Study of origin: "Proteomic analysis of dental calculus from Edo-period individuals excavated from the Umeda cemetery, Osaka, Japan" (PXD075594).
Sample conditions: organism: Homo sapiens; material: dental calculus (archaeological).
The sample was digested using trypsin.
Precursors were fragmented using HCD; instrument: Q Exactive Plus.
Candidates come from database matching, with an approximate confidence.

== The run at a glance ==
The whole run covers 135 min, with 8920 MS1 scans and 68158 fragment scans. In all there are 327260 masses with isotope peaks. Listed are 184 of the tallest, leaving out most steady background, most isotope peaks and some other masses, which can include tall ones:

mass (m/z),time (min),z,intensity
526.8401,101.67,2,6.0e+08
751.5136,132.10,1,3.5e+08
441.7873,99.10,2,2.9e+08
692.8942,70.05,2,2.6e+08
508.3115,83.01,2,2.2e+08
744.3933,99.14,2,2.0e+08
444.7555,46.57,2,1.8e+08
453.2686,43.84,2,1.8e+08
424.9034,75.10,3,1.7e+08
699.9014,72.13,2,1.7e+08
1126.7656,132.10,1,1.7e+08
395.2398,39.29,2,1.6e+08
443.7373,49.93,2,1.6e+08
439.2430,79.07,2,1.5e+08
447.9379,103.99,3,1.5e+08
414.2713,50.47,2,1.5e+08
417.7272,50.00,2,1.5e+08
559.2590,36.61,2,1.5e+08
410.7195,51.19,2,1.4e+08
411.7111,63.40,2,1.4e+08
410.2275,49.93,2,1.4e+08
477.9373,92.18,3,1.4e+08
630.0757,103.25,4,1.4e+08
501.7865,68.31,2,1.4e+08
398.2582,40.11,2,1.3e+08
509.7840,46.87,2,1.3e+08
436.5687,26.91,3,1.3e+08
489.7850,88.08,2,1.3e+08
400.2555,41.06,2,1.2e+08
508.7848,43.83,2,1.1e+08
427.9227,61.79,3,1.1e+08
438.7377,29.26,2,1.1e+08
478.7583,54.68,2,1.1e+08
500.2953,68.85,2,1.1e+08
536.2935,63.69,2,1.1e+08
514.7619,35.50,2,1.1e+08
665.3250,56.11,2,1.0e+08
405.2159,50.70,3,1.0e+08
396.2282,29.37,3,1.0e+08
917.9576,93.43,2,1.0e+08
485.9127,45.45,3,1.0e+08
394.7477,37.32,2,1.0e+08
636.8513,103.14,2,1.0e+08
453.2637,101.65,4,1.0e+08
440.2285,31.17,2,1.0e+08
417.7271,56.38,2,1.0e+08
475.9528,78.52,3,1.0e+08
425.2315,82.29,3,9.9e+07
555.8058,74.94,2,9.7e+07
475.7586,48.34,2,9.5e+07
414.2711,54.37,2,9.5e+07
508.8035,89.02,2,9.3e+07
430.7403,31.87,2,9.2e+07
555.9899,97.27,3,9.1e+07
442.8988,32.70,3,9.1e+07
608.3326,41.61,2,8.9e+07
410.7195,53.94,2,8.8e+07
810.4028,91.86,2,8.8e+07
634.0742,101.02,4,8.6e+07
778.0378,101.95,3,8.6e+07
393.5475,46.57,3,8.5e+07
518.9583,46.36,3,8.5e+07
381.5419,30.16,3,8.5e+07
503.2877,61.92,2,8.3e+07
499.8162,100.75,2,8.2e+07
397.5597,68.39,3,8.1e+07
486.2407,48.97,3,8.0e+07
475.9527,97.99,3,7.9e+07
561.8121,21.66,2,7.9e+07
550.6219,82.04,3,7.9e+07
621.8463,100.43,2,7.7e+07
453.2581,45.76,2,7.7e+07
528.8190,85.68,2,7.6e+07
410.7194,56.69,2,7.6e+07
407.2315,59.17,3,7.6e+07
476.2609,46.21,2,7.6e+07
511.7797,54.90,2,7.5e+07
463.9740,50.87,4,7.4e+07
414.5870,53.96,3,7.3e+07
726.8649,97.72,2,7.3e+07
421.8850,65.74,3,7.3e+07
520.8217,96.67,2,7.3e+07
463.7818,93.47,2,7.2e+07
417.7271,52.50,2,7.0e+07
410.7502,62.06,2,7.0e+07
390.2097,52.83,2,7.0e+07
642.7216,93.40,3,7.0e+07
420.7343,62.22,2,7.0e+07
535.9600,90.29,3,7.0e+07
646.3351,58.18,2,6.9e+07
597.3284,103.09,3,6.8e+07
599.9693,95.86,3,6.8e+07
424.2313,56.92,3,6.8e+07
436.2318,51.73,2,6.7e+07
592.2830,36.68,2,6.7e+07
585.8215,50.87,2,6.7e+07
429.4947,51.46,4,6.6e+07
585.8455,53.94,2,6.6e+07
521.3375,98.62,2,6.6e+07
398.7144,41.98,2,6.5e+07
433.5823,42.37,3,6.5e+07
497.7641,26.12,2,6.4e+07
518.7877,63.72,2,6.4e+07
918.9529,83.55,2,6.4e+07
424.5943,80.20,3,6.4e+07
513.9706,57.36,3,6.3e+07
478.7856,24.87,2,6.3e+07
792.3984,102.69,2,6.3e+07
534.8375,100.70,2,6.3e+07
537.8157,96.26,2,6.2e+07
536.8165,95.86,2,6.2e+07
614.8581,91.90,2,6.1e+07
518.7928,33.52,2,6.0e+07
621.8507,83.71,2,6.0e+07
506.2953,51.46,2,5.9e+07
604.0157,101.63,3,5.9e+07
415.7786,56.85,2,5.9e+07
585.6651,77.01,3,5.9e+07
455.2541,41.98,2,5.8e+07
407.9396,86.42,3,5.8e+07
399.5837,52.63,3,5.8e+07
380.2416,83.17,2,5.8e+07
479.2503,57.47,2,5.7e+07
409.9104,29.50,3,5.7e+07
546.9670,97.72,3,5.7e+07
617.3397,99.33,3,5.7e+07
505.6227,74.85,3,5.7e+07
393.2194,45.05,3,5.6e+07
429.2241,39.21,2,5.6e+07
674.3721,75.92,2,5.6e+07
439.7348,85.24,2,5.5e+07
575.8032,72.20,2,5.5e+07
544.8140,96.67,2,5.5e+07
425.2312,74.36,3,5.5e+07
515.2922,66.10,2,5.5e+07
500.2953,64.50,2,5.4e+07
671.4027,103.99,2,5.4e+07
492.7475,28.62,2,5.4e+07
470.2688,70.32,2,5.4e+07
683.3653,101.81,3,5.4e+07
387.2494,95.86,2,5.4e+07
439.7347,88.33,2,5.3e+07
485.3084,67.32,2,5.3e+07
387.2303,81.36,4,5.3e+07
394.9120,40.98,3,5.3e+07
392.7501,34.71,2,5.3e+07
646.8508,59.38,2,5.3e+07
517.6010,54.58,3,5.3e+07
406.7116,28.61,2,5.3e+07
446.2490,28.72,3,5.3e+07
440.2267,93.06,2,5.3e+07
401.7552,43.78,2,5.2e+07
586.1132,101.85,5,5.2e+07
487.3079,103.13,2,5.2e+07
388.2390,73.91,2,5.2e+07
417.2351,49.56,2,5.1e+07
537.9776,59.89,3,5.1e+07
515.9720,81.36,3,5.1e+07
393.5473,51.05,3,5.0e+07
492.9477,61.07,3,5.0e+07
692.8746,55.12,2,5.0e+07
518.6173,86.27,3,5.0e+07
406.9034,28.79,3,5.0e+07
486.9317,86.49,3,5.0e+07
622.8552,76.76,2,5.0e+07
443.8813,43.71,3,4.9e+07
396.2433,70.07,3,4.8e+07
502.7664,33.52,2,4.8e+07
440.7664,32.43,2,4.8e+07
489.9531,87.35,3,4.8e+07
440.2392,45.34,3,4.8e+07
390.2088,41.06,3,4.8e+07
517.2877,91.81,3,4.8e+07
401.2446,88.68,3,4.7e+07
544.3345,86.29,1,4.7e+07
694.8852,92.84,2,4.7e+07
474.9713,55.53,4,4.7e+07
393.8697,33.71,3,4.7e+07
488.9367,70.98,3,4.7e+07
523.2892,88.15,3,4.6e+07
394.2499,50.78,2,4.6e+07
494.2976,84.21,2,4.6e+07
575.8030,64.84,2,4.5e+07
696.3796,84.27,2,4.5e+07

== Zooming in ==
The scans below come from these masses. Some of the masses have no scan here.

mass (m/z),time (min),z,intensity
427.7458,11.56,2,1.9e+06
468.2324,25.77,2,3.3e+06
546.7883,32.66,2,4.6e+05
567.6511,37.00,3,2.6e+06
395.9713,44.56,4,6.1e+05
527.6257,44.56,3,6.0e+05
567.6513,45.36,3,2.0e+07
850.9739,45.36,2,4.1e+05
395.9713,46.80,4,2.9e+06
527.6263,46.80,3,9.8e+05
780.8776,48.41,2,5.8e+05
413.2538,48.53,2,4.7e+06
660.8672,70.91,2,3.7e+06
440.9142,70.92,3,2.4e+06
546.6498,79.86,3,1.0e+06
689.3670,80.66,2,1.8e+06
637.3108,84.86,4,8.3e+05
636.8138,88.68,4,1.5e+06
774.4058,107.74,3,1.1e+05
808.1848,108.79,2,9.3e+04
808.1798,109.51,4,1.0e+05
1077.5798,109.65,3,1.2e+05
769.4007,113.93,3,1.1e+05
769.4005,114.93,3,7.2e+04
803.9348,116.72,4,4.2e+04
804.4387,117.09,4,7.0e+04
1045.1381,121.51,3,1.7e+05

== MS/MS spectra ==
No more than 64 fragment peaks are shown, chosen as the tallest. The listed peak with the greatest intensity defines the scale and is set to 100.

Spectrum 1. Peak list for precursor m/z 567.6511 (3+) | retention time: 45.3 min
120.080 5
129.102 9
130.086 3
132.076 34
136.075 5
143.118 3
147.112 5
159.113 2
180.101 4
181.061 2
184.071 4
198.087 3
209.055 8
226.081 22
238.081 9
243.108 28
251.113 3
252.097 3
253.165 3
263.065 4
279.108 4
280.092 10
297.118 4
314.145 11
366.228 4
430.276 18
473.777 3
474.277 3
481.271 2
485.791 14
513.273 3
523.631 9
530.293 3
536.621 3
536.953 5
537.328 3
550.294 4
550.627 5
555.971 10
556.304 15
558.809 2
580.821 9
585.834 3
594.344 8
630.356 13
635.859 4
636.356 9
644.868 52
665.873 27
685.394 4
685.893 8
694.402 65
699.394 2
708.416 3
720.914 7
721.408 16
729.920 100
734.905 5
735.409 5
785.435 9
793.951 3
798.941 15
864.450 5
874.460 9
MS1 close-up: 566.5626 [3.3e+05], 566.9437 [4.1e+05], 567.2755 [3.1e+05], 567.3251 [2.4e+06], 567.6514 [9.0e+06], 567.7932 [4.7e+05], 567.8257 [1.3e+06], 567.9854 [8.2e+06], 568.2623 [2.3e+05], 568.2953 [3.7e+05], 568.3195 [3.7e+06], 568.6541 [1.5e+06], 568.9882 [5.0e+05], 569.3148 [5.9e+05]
Proposed peptide: NQAVTNVDRTIRSVK
Reliability: secure, 99%
Ion assignments: 129.102 y1-H2O, 130.086 y1-NH3, 147.112 y1, 226.081 b2-NH3, 243.108 b2, 297.118 b3-NH3, 314.145 b3, 430.276 y7++, 537.328 y9++, 585.834 y10-NH3++, 594.344 y10++, 635.859 y11-H2O++, 636.356 y11-NH3++, 644.868 y11++, 685.394 y12-H2O++, 685.893 y12-NH3++, 694.402 y12++, 720.914 y13-H2O++, 721.408 y13-NH3++, 729.920 y13++, 785.435 y14-NH3++, 793.951 y14++

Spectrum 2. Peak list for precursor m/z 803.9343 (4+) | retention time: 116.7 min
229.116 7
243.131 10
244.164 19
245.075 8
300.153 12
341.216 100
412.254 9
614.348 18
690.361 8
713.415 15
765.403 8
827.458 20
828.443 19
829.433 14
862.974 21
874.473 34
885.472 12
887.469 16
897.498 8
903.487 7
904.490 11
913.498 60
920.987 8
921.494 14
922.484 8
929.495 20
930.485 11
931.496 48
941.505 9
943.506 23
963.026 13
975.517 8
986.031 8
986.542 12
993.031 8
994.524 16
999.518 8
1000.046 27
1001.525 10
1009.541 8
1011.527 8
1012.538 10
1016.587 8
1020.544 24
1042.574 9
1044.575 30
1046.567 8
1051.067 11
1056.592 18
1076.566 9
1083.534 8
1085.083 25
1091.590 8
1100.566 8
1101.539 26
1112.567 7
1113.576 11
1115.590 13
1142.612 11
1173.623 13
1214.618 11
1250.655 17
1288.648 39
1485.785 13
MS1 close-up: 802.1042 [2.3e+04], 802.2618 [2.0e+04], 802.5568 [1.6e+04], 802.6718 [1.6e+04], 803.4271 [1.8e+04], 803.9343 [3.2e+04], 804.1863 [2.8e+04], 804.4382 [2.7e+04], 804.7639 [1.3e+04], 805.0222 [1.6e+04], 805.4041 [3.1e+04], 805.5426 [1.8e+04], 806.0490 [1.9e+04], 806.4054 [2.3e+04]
Proposed peptide: STTLRMLAGLEDVTAGRILIGDTDVTTAPPK
Reliability: secure, 99%
Ion assignments: 243.131 int LE, 244.164 y2, 245.075 int ED, 300.153 int GLE, 341.216 y3, 412.254 y4, 614.348 y6, 690.361 b6, 713.415 y7, 827.458 y16++, 828.443 y8, 862.974 y17++, 874.473 b8, 885.472 y26+++, 904.490 y18-H2O++, 913.498 y18++, 929.495 y9, 931.496 b9, 943.506 b18++, 963.026 y19++, 1000.046 b19++, 1016.587 a10, 1020.544 y20++, 1042.574 y30+++, 1044.575 b10, 1056.592 b20++, 1076.566 y21-NH3++, 1083.534 y11-H2O, 1101.539 y11, 1142.612 b22++, 1173.623 b11, 1214.618 y12, 1250.655 b24++, 1288.648 b12

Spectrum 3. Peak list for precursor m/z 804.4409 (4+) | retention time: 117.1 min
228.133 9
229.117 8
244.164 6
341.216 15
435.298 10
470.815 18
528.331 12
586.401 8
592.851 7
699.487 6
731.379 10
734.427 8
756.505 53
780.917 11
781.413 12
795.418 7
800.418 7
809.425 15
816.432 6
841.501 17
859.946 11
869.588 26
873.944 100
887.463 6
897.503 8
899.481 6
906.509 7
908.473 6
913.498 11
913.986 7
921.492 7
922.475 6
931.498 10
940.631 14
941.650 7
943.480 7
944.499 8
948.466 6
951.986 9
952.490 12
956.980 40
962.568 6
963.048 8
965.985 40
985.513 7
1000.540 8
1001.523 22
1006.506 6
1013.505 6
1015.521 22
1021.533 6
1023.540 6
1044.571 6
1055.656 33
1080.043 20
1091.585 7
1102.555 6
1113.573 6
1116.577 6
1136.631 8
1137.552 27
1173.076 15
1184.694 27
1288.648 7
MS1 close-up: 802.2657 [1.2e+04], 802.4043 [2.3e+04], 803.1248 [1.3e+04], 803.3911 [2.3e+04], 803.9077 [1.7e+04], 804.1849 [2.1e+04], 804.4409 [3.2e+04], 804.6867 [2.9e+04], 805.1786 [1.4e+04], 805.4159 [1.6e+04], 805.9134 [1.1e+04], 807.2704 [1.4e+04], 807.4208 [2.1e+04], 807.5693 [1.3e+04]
Proposed peptide: STTLRMLAGLEDVTAGRILIGDTDVTTAPPK via the M+2 peak
Reliability: uncertain, 60%
Ion assignments: 244.164 y2, 341.216 y3, 913.498 y18++, 931.498 b9, 1044.571 b10, 1288.648 b12

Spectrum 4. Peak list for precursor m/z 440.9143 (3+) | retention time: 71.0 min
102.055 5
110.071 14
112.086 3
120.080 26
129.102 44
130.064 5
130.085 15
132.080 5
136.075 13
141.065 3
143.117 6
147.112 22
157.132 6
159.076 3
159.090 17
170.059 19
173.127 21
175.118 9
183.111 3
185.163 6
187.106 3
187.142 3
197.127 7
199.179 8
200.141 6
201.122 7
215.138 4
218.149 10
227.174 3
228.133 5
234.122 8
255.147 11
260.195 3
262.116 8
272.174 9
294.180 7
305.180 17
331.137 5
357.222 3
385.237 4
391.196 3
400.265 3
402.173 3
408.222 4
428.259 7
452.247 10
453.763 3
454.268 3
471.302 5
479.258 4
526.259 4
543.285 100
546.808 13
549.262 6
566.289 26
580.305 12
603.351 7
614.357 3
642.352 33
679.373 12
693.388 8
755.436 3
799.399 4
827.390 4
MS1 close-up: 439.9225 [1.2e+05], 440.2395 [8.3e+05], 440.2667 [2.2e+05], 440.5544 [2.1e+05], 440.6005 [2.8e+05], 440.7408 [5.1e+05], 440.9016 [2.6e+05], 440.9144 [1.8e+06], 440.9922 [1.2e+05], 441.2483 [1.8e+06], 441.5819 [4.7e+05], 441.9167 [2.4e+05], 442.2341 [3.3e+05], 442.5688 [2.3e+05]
Proposed peptide: RLSADVINFSAK
Reliability: secure, 99%
Ion assignments: 112.086 imm. R-NH3, 120.080 imm. F, 129.102 y1-H2O, 130.085 y1-NH3, 141.065 int SA-H2O, 147.112 y1, 159.076 int SA, 201.122 y2-NH3, 218.149 y2, 228.133 int IN, 234.122 int NF-CO, 262.116 int NF, 305.180 y3, 357.222 b3, 400.265 a4, 428.259 b4, 452.247 y4, 526.259 b5-NH3, 543.285 b5, 549.262 y5-NH3, 566.289 y5, 614.357 a6, 642.352 b6, 679.373 y6, 755.436 b7

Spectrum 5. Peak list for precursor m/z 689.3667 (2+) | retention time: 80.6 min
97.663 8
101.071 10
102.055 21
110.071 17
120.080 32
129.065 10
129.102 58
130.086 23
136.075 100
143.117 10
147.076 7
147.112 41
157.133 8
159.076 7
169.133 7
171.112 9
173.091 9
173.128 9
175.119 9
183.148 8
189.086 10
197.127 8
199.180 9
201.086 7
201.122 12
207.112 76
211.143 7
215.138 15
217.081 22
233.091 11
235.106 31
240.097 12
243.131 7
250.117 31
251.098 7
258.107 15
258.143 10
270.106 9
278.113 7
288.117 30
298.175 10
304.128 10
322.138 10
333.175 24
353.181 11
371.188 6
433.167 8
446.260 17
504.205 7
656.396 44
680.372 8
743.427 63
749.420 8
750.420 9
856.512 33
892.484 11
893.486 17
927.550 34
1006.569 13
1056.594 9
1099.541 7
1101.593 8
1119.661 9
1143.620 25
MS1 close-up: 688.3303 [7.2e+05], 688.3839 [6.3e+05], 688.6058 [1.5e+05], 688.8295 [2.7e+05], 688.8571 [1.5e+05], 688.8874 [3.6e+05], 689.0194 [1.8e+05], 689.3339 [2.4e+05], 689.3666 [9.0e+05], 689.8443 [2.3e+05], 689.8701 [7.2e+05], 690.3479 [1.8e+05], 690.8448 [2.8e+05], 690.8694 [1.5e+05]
Proposed peptide: AYSEAISPLIGEK
Reliability: secure, 99%
Ion assignments: 102.055 imm. E, 129.102 y1-H2O, 130.086 y1-NH3, 136.075 imm. Y, 143.117 int IG-CO, 147.112 y1, 171.112 int IG, 173.091 int EA-CO, 173.128 int IS-CO, 183.148 int PL-CO, 189.086 int SE-CO, 201.086 int EA, 201.122 int IS, 207.112 a2, 211.143 int PL, 217.081 int SE, 235.106 b2, 258.143 y2-H2O, 270.106 int SEA-H2O, 288.117 int SEA, 298.175 int ISP, 304.128 b3-H2O, 322.138 b3, 333.175 y3, 433.167 b4-H2O, 446.260 y4, 504.205 b5-H2O, 656.396 y6, 743.427 y7, 856.512 y8, 927.550 y9, 1056.594 y10, 1143.620 y11

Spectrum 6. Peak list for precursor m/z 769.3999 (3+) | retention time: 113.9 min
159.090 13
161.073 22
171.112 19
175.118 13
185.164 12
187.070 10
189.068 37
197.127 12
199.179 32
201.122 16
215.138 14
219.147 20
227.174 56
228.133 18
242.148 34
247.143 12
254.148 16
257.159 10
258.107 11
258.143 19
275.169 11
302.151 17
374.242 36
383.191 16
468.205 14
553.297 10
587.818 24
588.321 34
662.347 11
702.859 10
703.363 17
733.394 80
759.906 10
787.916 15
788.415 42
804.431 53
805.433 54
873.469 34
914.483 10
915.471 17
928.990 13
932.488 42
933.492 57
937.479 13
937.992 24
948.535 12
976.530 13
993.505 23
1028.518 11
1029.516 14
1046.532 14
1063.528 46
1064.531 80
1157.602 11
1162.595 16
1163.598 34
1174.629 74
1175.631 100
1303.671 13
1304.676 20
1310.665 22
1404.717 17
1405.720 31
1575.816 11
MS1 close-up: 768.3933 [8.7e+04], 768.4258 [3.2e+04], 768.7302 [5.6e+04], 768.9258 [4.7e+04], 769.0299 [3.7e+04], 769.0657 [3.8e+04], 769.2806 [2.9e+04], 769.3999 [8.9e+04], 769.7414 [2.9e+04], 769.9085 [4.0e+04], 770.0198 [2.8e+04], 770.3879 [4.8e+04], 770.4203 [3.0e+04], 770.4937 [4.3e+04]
Proposed peptide: GMLQEGLGLTEPEAFRWIQK via the M+3 peak
Reliability: favoured, 80%
Not ruled out: GMLQ[Deamidated]EGLGLTEPEAFRWIQK via the M+2 peak - outside chance, 10%
The 1 Da shift has two readings: isotope or deamidation.
Ion assignments, taking the likeliest candidate: 159.090 imm. W, 161.073 a2, 189.068 b2, 257.159 y2-H2O, 258.143 y2-NH3, 275.169 y2, 302.151 b3, 587.818 y9++, 588.321 y9++ iso1, 702.859 y11++, 703.363 y11++ iso1, 787.916 y13++, 788.415 y13++ iso1, 937.479 y16++, 948.535 y7, 1157.602 y9-NH3, 1174.629 y9, 1175.631 y9 iso1, 1303.671 y10, 1304.676 y10 iso1, 1404.717 y11, 1405.720 y11 iso1

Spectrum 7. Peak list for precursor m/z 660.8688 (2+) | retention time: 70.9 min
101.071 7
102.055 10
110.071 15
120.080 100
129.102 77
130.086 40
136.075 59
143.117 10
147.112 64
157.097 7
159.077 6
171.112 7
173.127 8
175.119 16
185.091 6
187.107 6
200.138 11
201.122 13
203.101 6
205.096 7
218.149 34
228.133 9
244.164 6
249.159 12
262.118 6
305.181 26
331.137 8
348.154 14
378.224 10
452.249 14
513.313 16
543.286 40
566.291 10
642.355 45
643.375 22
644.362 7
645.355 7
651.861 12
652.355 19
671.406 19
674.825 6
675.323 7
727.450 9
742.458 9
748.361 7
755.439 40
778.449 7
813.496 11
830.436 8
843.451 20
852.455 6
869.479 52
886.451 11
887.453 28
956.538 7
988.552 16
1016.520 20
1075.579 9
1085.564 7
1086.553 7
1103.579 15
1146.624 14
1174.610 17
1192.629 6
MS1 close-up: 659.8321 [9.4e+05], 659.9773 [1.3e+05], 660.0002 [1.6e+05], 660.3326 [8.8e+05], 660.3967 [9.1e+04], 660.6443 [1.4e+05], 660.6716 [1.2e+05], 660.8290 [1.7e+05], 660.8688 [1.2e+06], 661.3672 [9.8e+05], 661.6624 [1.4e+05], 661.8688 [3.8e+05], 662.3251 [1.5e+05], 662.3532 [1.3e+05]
The same neutral mass as scan 4, at another charge and at about the same time. The peaks in common include scan 4's b5, b6, b7, y1, y2, y3, y4 and y5.
Proposed peptide: RLSADVINFSAK
Reliability: secure, 99%
Ion assignments: 120.080 imm. F, 129.102 y1-H2O, 130.086 y1-NH3, 147.112 y1, 159.077 int SA, 200.138 y2-H2O, 201.122 y2-NH3, 218.149 y2, 228.133 int IN, 262.118 int NF, 305.181 y3, 378.224 b7++, 452.249 y4, 543.286 b5, 566.291 y5, 642.355 b6, 651.861 precursor-H2O++, 652.355 precursor-NH3++, 755.439 b7, 778.449 y7, 852.455 b8-NH3, 869.479 b8, 1075.579 a10, 1085.564 b10-H2O, 1086.553 b10-NH3, 1103.579 b10, 1146.624 a11, 1174.610 b11

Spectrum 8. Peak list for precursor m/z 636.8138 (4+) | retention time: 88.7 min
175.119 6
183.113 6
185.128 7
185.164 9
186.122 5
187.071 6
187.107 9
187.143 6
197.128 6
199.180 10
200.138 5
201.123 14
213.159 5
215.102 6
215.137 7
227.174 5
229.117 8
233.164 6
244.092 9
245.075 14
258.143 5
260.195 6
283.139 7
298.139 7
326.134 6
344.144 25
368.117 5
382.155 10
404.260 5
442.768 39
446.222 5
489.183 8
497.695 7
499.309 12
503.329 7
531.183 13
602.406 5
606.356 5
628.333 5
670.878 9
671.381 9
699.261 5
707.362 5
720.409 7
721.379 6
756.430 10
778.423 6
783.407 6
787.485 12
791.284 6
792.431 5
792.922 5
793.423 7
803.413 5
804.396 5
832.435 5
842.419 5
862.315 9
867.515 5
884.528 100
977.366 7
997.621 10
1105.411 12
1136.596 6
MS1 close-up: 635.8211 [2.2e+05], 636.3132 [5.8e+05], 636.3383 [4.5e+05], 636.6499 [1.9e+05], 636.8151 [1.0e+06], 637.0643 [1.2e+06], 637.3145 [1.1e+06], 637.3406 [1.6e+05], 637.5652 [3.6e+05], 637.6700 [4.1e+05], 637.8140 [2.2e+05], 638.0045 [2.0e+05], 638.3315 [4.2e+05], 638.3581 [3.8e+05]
Proposed peptide: YDHDPYADQVEDVLPGQVVRTK
Reliability: secure, 99%
Ion assignments: 185.164 int VL-CO, 187.071 int AD, 187.107 int DV-CO, 201.123 int VE-CO, 213.159 int VL, 215.102 int DV, 229.117 int VE, 244.092 int DQ, 245.075 int ED, 283.139 int PGQ, 326.134 int VED-H2O, 344.144 int VED, 368.117 int DHD, 404.260 y3, 442.768 y8++, 489.183 b8++, 499.309 y9++, 503.329 y4, 531.183 b4, 602.406 y5, 606.356 y11++, 670.878 y12++, 671.381 y12++ iso1, 720.409 y13++, 787.485 y7, 791.284 b6, 867.515 y8-NH3, 884.528 y8, 977.366 b8, 997.621 y9, 1105.411 b9

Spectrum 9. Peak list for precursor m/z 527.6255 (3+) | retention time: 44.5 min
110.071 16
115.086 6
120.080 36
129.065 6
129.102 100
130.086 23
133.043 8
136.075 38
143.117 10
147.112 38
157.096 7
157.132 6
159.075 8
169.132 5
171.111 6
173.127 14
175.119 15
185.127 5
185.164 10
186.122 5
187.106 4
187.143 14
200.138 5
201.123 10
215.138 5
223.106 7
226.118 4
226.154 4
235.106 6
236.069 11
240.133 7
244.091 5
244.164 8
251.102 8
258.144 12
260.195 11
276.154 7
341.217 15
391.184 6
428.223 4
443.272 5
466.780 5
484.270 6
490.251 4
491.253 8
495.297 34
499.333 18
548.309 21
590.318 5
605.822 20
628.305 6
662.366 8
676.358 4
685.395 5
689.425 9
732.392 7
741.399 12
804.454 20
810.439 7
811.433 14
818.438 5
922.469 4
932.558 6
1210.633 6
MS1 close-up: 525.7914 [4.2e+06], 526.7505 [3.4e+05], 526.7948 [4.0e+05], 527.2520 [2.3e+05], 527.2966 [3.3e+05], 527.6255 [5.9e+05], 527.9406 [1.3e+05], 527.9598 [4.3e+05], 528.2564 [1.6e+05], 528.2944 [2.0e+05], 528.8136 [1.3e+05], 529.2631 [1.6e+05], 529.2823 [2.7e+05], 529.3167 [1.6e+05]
Proposed peptide: VGTIDYKDTATLRK
Reliability: secure, 99%
Ion assignments: 129.102 a2, 130.086 y1-NH3, 136.075 imm. Y, 147.112 y1, 157.096 b2, 159.075 int GT, 187.143 int TI-CO, 200.138 y3-NH3++, 215.138 int TI, 240.133 b3-H2O, 258.144 b3, 466.780 y8++, 499.333 y4-H2O, 548.309 y9++, 605.822 y10++, 662.366 y11++, 689.425 y6, 732.392 y13-H2O++, 741.399 y13++, 804.454 y7, 932.558 y8, 1210.633 y10

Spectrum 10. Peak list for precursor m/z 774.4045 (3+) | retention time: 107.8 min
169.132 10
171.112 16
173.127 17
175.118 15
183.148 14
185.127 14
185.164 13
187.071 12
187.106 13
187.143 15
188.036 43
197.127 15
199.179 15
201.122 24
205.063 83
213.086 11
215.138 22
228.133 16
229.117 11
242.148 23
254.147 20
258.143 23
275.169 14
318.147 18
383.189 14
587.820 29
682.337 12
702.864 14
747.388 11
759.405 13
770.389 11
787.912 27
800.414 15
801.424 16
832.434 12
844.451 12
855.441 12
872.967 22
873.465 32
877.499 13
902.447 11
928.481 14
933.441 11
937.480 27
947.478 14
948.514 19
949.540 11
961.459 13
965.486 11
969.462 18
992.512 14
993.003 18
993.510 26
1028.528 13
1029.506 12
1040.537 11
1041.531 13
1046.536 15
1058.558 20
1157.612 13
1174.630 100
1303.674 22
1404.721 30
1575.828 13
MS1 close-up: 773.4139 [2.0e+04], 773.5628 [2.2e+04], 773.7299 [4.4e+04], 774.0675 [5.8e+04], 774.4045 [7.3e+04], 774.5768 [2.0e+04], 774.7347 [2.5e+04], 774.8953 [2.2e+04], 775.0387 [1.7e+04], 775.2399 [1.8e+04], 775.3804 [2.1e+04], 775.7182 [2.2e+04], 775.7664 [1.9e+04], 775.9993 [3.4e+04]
Proposed peptide: GM[Oxidation]LQEGLGLTEPEAFRWIQK via the M+2 peak
Reliability: secure, 98%
Ion assignments: 171.112 int GL, 187.071 int EG, 187.143 int LT-CO, 197.127 int LT-H2O, 205.063 b2, 215.138 int LT, 228.133 int GLG, 242.148 int LQ, 254.147 b3-CH4SO, 258.143 y2-NH3, 275.169 y2, 318.147 b3, 587.820 y9++, 702.864 y11++, 759.405 y12++, 787.912 y13++, 844.451 y14++, 872.967 y15++, 873.465 y15++ iso1, 877.499 y6, 928.481 y16-H2O++, 937.480 y16++, 992.512 y17-H2O++, 993.003 y17-NH3++, 993.510 y17-NH3++ iso1, 1157.612 y9-NH3, 1174.630 y9, 1303.674 y10, 1404.721 y11

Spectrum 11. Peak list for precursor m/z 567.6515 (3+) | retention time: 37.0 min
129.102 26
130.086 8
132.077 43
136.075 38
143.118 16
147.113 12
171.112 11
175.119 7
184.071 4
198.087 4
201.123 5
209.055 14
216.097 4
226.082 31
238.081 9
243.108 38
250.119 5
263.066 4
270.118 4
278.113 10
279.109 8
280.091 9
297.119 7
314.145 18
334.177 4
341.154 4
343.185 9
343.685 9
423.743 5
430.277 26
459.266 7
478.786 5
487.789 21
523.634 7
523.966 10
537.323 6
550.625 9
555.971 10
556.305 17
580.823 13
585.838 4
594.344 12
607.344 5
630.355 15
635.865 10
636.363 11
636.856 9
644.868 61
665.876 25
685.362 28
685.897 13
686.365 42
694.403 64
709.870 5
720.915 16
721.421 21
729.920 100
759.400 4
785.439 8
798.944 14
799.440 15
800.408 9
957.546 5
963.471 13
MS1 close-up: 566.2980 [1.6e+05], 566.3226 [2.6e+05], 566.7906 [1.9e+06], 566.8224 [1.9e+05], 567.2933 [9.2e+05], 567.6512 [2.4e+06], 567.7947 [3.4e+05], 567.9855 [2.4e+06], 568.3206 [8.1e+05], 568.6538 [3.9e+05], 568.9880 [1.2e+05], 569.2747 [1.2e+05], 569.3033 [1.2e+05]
Same precursor as scan 1, but 8 min earlier. Shared peaks include scan 1's b3, y1, y7++, y9++, y10++, y11++, y12++ and y13++.
Proposed peptide: NQAVTNVDRTIRSVK
Reliability: secure, 99%
Ion assignments: 129.102 y1-H2O, 130.086 y1-NH3, 143.118 int AV-CO, 147.113 y1, 171.112 int AV, 198.087 int TN-H2O, 201.123 int VT, 216.097 int TN, 226.082 b2-NH3, 243.108 b2, 297.119 b3-NH3, 314.145 b3, 430.277 y7++, 478.786 y8-H2O++, 487.789 y8++, 537.323 y9++, 594.344 y10++, 635.865 y11-H2O++, 636.363 y11-H2O++ iso1, 644.868 y11++, 694.403 y12++, 720.915 y13-H2O++, 721.421 y13-H2O++ iso1, 729.920 y13++, 785.439 y14-NH3++, 957.546 y8-NH3

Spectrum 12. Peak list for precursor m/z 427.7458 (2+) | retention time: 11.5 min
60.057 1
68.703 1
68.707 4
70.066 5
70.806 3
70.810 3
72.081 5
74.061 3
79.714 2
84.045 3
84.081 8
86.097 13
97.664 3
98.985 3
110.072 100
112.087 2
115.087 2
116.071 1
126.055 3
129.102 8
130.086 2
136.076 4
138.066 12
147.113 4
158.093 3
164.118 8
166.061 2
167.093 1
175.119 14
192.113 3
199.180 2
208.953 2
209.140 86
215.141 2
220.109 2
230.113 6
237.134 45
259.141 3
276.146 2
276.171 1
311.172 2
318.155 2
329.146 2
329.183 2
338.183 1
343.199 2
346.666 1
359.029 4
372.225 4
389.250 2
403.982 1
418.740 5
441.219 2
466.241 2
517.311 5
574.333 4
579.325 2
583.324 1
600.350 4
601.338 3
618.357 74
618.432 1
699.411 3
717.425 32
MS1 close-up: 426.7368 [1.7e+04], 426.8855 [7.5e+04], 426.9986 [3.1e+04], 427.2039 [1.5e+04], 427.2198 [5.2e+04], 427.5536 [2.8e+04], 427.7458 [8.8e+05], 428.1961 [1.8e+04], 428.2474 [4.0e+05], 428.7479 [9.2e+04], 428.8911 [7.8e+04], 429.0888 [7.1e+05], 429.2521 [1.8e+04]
Proposed peptide: HVTQLTR
Reliability: secure, 99%
Ion assignments: 72.081 imm. V, 74.061 imm. T, 84.045 imm. Q-NH3, 86.097 imm. L/I, 110.072 imm. H, 112.087 imm. R-NH3, 158.093 y1-NH3, 175.119 y1, 209.140 a2, 215.141 int LT, 230.113 int TQ, 237.134 b2, 259.141 y2-NH3, 311.172 int VTQ-H2O, 329.183 int VTQ, 338.183 b3, 343.199 int TQL, 372.225 y3-NH3, 389.250 y3, 418.740 precursor-H2O++, 466.241 b4, 517.311 y4, 579.325 b5, 600.350 y5-H2O, 618.357 y5, 699.411 y6-H2O, 717.425 y6

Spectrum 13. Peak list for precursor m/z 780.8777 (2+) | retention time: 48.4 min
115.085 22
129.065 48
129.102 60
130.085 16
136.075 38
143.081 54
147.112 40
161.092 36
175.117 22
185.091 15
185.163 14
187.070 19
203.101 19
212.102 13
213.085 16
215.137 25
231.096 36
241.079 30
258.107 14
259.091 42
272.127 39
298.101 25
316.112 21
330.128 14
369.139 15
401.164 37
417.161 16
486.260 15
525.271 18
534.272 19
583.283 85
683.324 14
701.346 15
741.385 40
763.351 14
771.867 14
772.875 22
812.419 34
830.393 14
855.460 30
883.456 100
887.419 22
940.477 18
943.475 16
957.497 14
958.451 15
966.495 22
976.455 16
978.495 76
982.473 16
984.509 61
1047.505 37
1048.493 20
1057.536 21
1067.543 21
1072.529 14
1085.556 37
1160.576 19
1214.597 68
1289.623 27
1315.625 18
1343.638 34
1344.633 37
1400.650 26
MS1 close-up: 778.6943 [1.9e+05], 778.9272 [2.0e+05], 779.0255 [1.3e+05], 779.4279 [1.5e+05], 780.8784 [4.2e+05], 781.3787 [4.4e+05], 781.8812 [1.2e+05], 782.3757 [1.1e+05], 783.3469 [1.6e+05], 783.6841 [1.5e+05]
Proposed peptide: AAEEIARAATTEEGAA
Reliability: secure, 99%
Ion assignments: 115.085 a2, 129.065 int GA, 143.081 b2, 161.092 y2, 185.091 int TT-H2O, 187.070 int EG, 203.101 int TT, 213.085 int TE-H2O, 231.096 int TE, 241.079 int EE-H2O, 258.107 int EGA, 259.091 int EE, 272.127 b3, 298.101 int EEG-H2O, 316.112 int EEG, 330.128 int AEE, 401.164 b4, 417.161 int TEEG, 534.272 b11-H2O++, 741.385 b7, 771.867 precursor-H2O++, 812.419 b8, 855.460 a9, 883.456 b9, 958.451 y10-H2O, 966.495 b10-H2O, 976.455 y10, 984.509 b10, 1047.505 y11, 1067.543 b11-H2O, 1085.556 b11, 1160.576 y12, 1214.597 b12, 1289.623 y13, 1343.638 b13, 1344.633 b13 iso1, 1400.650 b14

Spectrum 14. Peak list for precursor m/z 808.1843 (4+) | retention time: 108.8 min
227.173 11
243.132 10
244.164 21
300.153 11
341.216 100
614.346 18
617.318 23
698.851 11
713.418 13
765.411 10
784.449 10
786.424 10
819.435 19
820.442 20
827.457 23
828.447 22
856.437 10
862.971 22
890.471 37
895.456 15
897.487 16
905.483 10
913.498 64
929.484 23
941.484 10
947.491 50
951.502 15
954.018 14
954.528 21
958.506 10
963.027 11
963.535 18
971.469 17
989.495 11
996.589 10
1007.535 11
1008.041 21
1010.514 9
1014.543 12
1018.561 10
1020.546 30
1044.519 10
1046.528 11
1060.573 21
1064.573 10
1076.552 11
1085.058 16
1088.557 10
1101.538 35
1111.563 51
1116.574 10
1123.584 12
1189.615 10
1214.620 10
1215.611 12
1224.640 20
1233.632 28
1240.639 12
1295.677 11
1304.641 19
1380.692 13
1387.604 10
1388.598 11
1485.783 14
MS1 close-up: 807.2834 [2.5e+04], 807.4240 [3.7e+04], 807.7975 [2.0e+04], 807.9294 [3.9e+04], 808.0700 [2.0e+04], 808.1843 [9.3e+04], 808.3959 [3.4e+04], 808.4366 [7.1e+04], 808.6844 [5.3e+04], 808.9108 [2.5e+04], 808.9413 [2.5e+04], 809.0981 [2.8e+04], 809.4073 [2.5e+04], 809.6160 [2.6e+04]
Proposed peptide: STTLRM[Oxidation]LAGLEDVTAGRILIGDTDVTTAPPK via the M+1 peak
Reliability: secure, 99%
Ion assignments: 227.173 int IL, 243.132 int LE, 244.164 y2, 300.153 int GLE, 341.216 y3, 614.346 y6, 713.418 y7, 819.435 b7, 820.442 b7 iso1, 827.457 y16++, 828.447 y8, 862.971 y17++, 890.471 b8, 913.498 y18++, 929.484 y9, 947.491 b9, 951.502 b18++, 954.018 y19-H2O++, 954.528 y19-NH3++, 963.027 y19++, 963.535 y19++ iso1, 1008.041 b19++, 1020.546 y20++, 1044.519 y10, 1060.573 b10, 1064.573 b20++, 1076.552 y21-NH3++, 1085.058 y21++, 1101.538 y11, 1189.615 b11, 1214.620 y12, 1240.639 b12-CH4SO, 1304.641 b12

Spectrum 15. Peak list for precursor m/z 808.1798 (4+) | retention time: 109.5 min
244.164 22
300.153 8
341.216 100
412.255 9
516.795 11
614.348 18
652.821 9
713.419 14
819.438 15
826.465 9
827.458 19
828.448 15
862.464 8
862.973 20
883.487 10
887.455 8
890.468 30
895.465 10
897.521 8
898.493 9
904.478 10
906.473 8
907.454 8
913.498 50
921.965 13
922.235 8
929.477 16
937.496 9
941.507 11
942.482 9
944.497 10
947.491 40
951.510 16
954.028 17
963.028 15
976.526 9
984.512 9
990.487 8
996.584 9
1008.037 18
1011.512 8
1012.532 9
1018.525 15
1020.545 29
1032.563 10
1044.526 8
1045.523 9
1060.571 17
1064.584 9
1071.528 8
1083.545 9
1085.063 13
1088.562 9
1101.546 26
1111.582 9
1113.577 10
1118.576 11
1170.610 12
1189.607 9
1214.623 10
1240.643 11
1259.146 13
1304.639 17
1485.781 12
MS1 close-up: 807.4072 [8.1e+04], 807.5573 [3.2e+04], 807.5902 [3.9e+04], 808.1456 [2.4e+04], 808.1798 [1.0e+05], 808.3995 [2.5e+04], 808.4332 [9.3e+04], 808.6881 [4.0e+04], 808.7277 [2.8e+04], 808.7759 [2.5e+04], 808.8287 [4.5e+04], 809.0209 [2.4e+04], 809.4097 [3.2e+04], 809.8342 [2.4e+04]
Proposed peptide: STTLRM[Oxidation]LAGLEDVTAGRILIGDTDVTTAPPK via the M+1 peak
Reliability: probable, 90%
Ion assignments: 244.164 y2, 300.153 int GLE, 341.216 y3, 412.255 y4, 614.348 y6, 652.821 b12++, 713.419 y7, 819.438 b7, 827.458 y16++, 828.448 y8, 862.973 y17++, 883.487 b9-CH4SO, 890.468 b8, 904.478 y18-H2O++, 913.498 y18++, 929.477 y9, 942.482 b18-H2O++, 947.491 b9, 951.510 b18++, 954.028 y19-H2O++, 963.028 y19++, 1008.037 b19++, 1020.545 y20++, 1044.526 y10, 1045.523 y10 iso1, 1060.571 b10, 1064.584 b20++, 1083.545 y11-H2O, 1085.063 y21++, 1101.546 y11, 1189.607 b11, 1214.623 y12, 1240.643 b12-CH4SO, 1304.639 b12

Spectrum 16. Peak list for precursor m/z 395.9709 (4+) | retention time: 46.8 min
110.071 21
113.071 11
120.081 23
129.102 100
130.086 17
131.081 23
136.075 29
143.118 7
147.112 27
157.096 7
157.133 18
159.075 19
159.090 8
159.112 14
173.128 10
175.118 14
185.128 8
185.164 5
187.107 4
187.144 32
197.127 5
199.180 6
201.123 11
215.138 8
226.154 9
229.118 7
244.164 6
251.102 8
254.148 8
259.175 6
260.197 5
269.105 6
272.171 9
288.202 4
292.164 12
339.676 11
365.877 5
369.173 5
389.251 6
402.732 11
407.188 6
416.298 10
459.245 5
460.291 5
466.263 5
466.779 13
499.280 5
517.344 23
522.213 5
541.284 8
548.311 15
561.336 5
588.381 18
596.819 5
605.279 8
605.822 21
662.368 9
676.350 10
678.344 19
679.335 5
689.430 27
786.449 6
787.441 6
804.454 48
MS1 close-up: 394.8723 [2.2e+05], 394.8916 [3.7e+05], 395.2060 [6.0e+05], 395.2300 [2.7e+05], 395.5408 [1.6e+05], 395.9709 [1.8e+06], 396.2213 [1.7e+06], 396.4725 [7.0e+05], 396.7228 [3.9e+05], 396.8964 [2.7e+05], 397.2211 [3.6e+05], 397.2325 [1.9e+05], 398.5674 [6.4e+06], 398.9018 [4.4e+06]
The same neutral mass as scan 9, in a different charge state, but 2 min later. Shared peaks include that scan's b2, y1, y6, y7, y8++, y9++, y10++ and y11++.
Proposed peptide: VGTIDYKDTATLRK
Reliability: secure, 99%
Ion assignments: 129.102 a2, 130.086 y1-NH3, 131.081 int GT-CO, 136.075 imm. Y, 147.112 y1, 157.096 b2, 159.075 int GT, 187.144 int TI-CO, 197.127 int TI-H2O, 201.123 int ID-CO, 215.138 int TI, 229.118 int ID, 259.175 y4++, 292.164 int YK, 365.877 y9+++, 402.732 y7++, 407.188 int DYK, 416.298 y3, 466.779 y8++, 517.344 y4, 548.311 y9++, 588.381 y5, 596.819 y10-H2O++, 605.822 y10++, 662.368 y11++, 689.430 y6, 786.449 y7-H2O, 804.454 y7

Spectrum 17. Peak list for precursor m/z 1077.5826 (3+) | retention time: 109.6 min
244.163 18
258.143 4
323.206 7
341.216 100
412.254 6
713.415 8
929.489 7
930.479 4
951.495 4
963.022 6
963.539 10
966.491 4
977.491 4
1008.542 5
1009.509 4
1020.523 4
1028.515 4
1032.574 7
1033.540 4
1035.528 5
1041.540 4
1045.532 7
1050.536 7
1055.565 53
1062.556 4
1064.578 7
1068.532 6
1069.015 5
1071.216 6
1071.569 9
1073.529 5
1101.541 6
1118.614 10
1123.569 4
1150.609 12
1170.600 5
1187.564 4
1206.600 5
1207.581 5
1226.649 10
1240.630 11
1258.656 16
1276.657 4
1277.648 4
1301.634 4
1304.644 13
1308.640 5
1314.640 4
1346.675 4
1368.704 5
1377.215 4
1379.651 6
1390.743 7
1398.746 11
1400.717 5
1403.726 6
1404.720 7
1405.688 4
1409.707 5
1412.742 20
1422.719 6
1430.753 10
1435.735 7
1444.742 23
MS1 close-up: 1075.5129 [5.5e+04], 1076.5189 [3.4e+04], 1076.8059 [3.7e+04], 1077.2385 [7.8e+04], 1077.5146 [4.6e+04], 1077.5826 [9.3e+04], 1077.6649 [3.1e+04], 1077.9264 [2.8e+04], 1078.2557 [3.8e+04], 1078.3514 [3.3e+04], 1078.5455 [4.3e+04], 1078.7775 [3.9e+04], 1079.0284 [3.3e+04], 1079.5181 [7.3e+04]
Proposed peptide: STTLRM[Oxidation]LAGLEDVTAGRILIGDTDVTTAPPK via the M+2 peak
Reliability: probable, 90%
Ion assignments: 244.163 y2, 323.206 y3-H2O, 341.216 y3, 412.254 y4, 713.415 y7, 929.489 y9, 930.479 b9-NH3, 951.495 b18++, 963.022 y19++, 1055.565 b20-H2O++, 1064.578 b20++, 1071.216 precursor-NH3+++, 1101.541 y11, 1150.609 b22++, 1258.656 b24++, 1304.644 b12, 1400.717 b27-NH3++, 1403.726 b13, 1404.720 y27-H2O++, 1435.735 b28-H2O++, 1444.742 b28++

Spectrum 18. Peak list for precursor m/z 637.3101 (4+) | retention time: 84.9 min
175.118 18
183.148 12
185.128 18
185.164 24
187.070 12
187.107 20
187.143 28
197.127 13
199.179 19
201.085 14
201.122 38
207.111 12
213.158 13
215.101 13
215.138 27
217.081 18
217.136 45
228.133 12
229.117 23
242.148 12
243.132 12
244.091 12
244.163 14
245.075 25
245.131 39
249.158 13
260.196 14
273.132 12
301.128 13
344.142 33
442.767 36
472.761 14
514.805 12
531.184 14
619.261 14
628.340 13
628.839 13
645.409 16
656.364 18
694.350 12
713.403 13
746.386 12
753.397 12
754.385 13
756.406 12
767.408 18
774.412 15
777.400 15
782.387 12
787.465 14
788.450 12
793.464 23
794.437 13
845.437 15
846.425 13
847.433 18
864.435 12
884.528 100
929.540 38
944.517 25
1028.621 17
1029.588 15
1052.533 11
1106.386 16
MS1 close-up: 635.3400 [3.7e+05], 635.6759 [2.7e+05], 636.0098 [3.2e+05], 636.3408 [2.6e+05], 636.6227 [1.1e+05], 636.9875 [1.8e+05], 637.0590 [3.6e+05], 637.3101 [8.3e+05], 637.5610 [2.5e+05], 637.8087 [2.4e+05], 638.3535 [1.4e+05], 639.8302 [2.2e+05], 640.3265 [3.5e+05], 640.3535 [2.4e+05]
Proposed peptide: YDHDPYADQ[Deamidated]VEDVLPGQVVRTK via the M+1 peak
Reliability: uncertain, 45%
Not ruled out: YDHDPYADQVEDVLPGQVVRTK via the M+2 peak - outside chance, 5%
The 1 Da shift has two readings: isotope or deamidation.
Ion assignments, taking the likeliest candidate: 442.767 y8++, 531.184 b4, 787.465 y7, 884.528 y8, 1106.386 b9

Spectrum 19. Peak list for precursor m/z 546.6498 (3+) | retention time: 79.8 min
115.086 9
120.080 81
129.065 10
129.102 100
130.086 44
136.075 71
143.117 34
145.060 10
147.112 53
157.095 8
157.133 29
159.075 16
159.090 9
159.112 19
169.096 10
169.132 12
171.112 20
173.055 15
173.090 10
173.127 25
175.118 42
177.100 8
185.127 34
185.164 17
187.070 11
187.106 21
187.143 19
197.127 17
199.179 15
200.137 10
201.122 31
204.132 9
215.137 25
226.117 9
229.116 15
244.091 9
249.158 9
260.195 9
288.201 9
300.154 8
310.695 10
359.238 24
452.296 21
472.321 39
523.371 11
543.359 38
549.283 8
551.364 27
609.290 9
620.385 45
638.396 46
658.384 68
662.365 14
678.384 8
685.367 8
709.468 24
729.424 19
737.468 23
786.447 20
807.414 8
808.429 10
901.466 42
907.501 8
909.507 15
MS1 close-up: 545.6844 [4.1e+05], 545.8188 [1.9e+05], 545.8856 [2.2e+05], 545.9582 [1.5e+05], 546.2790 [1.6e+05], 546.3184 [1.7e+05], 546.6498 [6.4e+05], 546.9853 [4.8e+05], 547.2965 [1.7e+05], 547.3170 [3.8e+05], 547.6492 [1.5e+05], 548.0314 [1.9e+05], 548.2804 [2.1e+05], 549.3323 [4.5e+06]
Proposed peptide: RPVVVSVDGADAIAIR
Reliability: secure, 99%
Ion assignments: 175.118 y1, 244.091 int DGA, 288.201 y2, 300.154 int DAI, 310.695 b6-H2O++, 359.238 y3, 452.296 b4, 472.321 y4, 523.371 a5, 543.359 y5, 551.364 b5, 620.385 b6-H2O, 638.396 b6, 658.384 y6, 709.468 a7, 729.424 y7, 737.468 b7, 786.447 y8, 901.466 y9, 909.507 b9

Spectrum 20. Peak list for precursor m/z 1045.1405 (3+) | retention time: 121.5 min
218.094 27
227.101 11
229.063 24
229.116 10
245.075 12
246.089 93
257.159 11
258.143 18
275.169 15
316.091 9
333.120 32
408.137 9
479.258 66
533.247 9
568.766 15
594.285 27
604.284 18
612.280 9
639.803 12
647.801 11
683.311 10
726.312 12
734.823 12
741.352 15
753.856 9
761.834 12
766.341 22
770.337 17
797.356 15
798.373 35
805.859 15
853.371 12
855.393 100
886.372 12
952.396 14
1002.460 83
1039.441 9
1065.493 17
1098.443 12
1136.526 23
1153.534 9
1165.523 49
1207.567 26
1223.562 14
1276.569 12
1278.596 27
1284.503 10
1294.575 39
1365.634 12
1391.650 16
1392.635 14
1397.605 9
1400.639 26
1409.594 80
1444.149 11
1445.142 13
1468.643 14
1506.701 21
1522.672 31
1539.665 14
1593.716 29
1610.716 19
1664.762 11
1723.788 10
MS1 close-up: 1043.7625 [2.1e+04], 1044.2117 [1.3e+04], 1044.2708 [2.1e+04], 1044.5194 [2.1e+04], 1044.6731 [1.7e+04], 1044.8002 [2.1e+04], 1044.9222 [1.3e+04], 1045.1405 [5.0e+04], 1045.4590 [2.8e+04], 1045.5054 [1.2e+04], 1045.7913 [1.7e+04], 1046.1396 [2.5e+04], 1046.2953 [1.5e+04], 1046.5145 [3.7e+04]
Proposed peptide: NMSPEGGGRPDGELAAAIDEYFGGFDGFQK via the M+1 peak
Reliability: secure, 99%
Ion assignments: 218.094 a2, 227.101 int PE, 229.063 b2-NH3, 229.116 int ID, 245.075 int DE, 246.089 b2, 257.159 y2-H2O, 258.143 y2-NH3, 275.169 y2, 316.091 b3-NH3, 333.120 b3, 408.137 int DEY, 479.258 y4, 594.285 y5, 726.312 b15-NH3++, 734.823 b15++, 741.352 y6, 761.834 y13++, 770.337 b16++, 797.356 y14++, 798.373 y7, 805.859 b17++, 855.393 y8, 886.372 b9, 1002.460 y9, 1098.443 b11, 1165.523 y10, 1276.569 y11-H2O, 1278.596 y25-H2O++, 1284.503 b13, 1294.575 y11, 1391.650 y27-H2O++, 1397.605 b14, 1400.639 y27++, 1409.594 y12, 1444.149 y28++, 1468.643 b15, 1522.672 y13, 1539.665 b16, 1593.716 y14, 1610.716 b17, 1664.762 y15, 1723.788 b18

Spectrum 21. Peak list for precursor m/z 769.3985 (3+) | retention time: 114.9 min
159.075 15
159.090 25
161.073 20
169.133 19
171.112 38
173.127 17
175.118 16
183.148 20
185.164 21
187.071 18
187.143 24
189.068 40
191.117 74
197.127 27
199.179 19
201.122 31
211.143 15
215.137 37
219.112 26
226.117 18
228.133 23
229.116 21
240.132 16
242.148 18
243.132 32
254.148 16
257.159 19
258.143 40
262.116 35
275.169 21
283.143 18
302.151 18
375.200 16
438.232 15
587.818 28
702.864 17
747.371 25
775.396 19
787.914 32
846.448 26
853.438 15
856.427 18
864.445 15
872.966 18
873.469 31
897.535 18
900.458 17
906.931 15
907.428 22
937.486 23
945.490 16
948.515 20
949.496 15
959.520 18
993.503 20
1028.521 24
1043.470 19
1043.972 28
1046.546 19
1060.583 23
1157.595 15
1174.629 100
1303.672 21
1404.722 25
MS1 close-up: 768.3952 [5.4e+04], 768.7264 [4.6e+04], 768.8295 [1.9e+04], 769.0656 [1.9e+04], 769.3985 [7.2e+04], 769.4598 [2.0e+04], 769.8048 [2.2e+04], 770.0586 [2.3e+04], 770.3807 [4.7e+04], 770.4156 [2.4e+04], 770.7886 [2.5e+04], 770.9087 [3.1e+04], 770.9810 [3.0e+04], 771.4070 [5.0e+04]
Proposed peptide: GMLQ[Deamidated]EGLGLTEPEAFRWIQK via the M+2 peak
Reliability: uncertain, 45%
Not ruled out: GMLQEGLGLTEPEAFRWIQK via the M+3 peak - uncertain, 45%
The 1 Da shift has two readings: isotope or deamidation.
Ion assignments, taking the likeliest candidate: 159.090 imm. W, 161.073 a2, 189.068 b2, 228.133 int GLG, 257.159 y2-H2O, 258.143 y2-NH3, 275.169 y2, 302.151 b3, 587.818 y9++, 702.864 y11++, 787.914 y13++, 872.966 y15++, 873.469 y15++ iso1, 937.486 y16++, 993.503 y17-NH3++, 1157.595 y9-NH3, 1174.629 y9, 1303.672 y10, 1404.722 y11

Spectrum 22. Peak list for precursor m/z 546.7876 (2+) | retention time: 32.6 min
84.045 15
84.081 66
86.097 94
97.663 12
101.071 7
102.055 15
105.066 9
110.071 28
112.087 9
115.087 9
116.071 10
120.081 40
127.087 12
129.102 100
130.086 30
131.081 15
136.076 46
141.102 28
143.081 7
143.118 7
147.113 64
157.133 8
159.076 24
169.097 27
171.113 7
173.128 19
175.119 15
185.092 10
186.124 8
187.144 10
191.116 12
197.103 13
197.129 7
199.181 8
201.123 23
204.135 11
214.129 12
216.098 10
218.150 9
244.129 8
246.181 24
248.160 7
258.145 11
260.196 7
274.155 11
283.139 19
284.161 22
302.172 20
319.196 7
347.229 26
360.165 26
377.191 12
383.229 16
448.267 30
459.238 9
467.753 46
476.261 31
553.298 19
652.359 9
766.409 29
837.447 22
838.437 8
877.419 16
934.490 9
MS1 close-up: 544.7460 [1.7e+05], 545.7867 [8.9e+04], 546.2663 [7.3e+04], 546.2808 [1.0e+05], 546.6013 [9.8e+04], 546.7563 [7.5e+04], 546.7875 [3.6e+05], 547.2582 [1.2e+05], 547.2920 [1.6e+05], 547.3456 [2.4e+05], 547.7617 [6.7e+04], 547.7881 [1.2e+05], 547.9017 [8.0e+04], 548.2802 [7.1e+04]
Proposed peptide: ASPANVYAATK
Reliability: secure, 99%
Ion assignments: 84.081 imm. K-NH3, 129.102 y1-H2O, 130.086 y1-NH3, 131.081 a2, 136.076 imm. Y, 147.113 y1, 159.076 b2, 244.129 int AAT, 248.160 y2, 283.139 int PAN, 302.172 y3-NH3, 319.196 y3, 459.238 y9-NH3++, 467.753 y9++, 553.298 y5, 766.409 y7, 837.447 y8, 934.490 y9

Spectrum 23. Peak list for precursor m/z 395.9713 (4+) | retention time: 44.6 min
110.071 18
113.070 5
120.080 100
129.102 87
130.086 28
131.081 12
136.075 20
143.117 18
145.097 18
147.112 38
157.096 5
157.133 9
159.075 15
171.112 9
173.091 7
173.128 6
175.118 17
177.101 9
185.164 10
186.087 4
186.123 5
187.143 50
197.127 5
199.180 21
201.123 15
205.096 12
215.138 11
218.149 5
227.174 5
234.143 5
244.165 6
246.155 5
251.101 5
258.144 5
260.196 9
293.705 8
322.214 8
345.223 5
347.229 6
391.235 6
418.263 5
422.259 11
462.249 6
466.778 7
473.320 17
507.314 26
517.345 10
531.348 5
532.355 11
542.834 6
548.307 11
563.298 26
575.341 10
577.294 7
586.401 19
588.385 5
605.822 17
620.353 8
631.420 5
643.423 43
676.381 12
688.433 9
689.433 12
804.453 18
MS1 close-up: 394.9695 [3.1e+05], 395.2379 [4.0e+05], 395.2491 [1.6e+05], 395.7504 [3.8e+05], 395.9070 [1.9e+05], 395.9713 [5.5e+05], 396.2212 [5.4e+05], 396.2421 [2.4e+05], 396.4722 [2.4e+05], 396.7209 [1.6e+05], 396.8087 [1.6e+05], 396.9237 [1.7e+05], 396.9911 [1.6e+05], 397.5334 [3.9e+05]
The same neutral mass as scan 9, at another charge and at about the same time. Shared peaks include scan 9's b2, b3, y1, y6, y7, y8++, y9++ and y10++.
Proposed peptide: VGTIDYKDTATLRK
Reliability: secure, 98%
Ion assignments: 129.102 a2, 130.086 y1-NH3, 136.075 imm. Y, 147.112 y1, 157.096 b2, 258.144 b3, 345.223 y6++, 466.778 y8++, 517.345 y4, 548.307 y9++, 588.385 y5, 605.822 y10++, 689.433 y6, 804.453 y7

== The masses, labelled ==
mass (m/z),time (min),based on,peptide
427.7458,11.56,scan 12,HVTQLTR
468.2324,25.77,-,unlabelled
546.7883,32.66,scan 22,ASPANVYAATK
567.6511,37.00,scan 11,NQAVTNVDRTIRSVK
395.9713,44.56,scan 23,VGTIDYKDTATLRK
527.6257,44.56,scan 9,VGTIDYKDTATLRK
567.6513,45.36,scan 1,NQAVTNVDRTIRSVK
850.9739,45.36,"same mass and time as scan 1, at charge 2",NQAVTNVDRTIRSVK
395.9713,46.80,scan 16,VGTIDYKDTATLRK
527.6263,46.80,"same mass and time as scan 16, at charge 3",VGTIDYKDTATLRK
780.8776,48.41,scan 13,AAEEIARAATTEEGAA
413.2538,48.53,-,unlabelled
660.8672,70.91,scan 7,RLSADVINFSAK
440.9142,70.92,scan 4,RLSADVINFSAK
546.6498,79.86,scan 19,RPVVVSVDGADAIAIR
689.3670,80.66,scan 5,AYSEAISPLIGEK
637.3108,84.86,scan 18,YDHDPYADQ[Deamidated]VEDVLPGQVVRTK via the M+1 peak (only a guess)
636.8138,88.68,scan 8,YDHDPYADQVEDVLPGQVVRTK
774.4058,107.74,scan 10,GM[Oxidation]LQEGLGLTEPEAFRWIQK via the M+2 peak
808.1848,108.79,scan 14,STTLRM[Oxidation]LAGLEDVTAGRILIGDTDVTTAPPK via the M+1 peak
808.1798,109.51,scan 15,STTLRM[Oxidation]LAGLEDVTAGRILIGDTDVTTAPPK via the M+1 peak
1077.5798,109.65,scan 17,STTLRM[Oxidation]LAGLEDVTAGRILIGDTDVTTAPPK via the M+2 peak
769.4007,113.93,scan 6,GMLQEGLGLTEPEAFRWIQK via the M+3 peak (uncertain)
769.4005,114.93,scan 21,GMLQ[Deamidated]EGLGLTEPEAFRWIQK via the M+2 peak (uncertain)
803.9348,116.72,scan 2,STTLRMLAGLEDVTAGRILIGDTDVTTAPPK
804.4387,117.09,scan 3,STTLRMLAGLEDVTAGRILIGDTDVTTAPPK via the M+2 peak (uncertain)
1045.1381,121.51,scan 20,NMSPEGGGRPDGELAAAIDEYFGGFDGFQK via the M+1 peak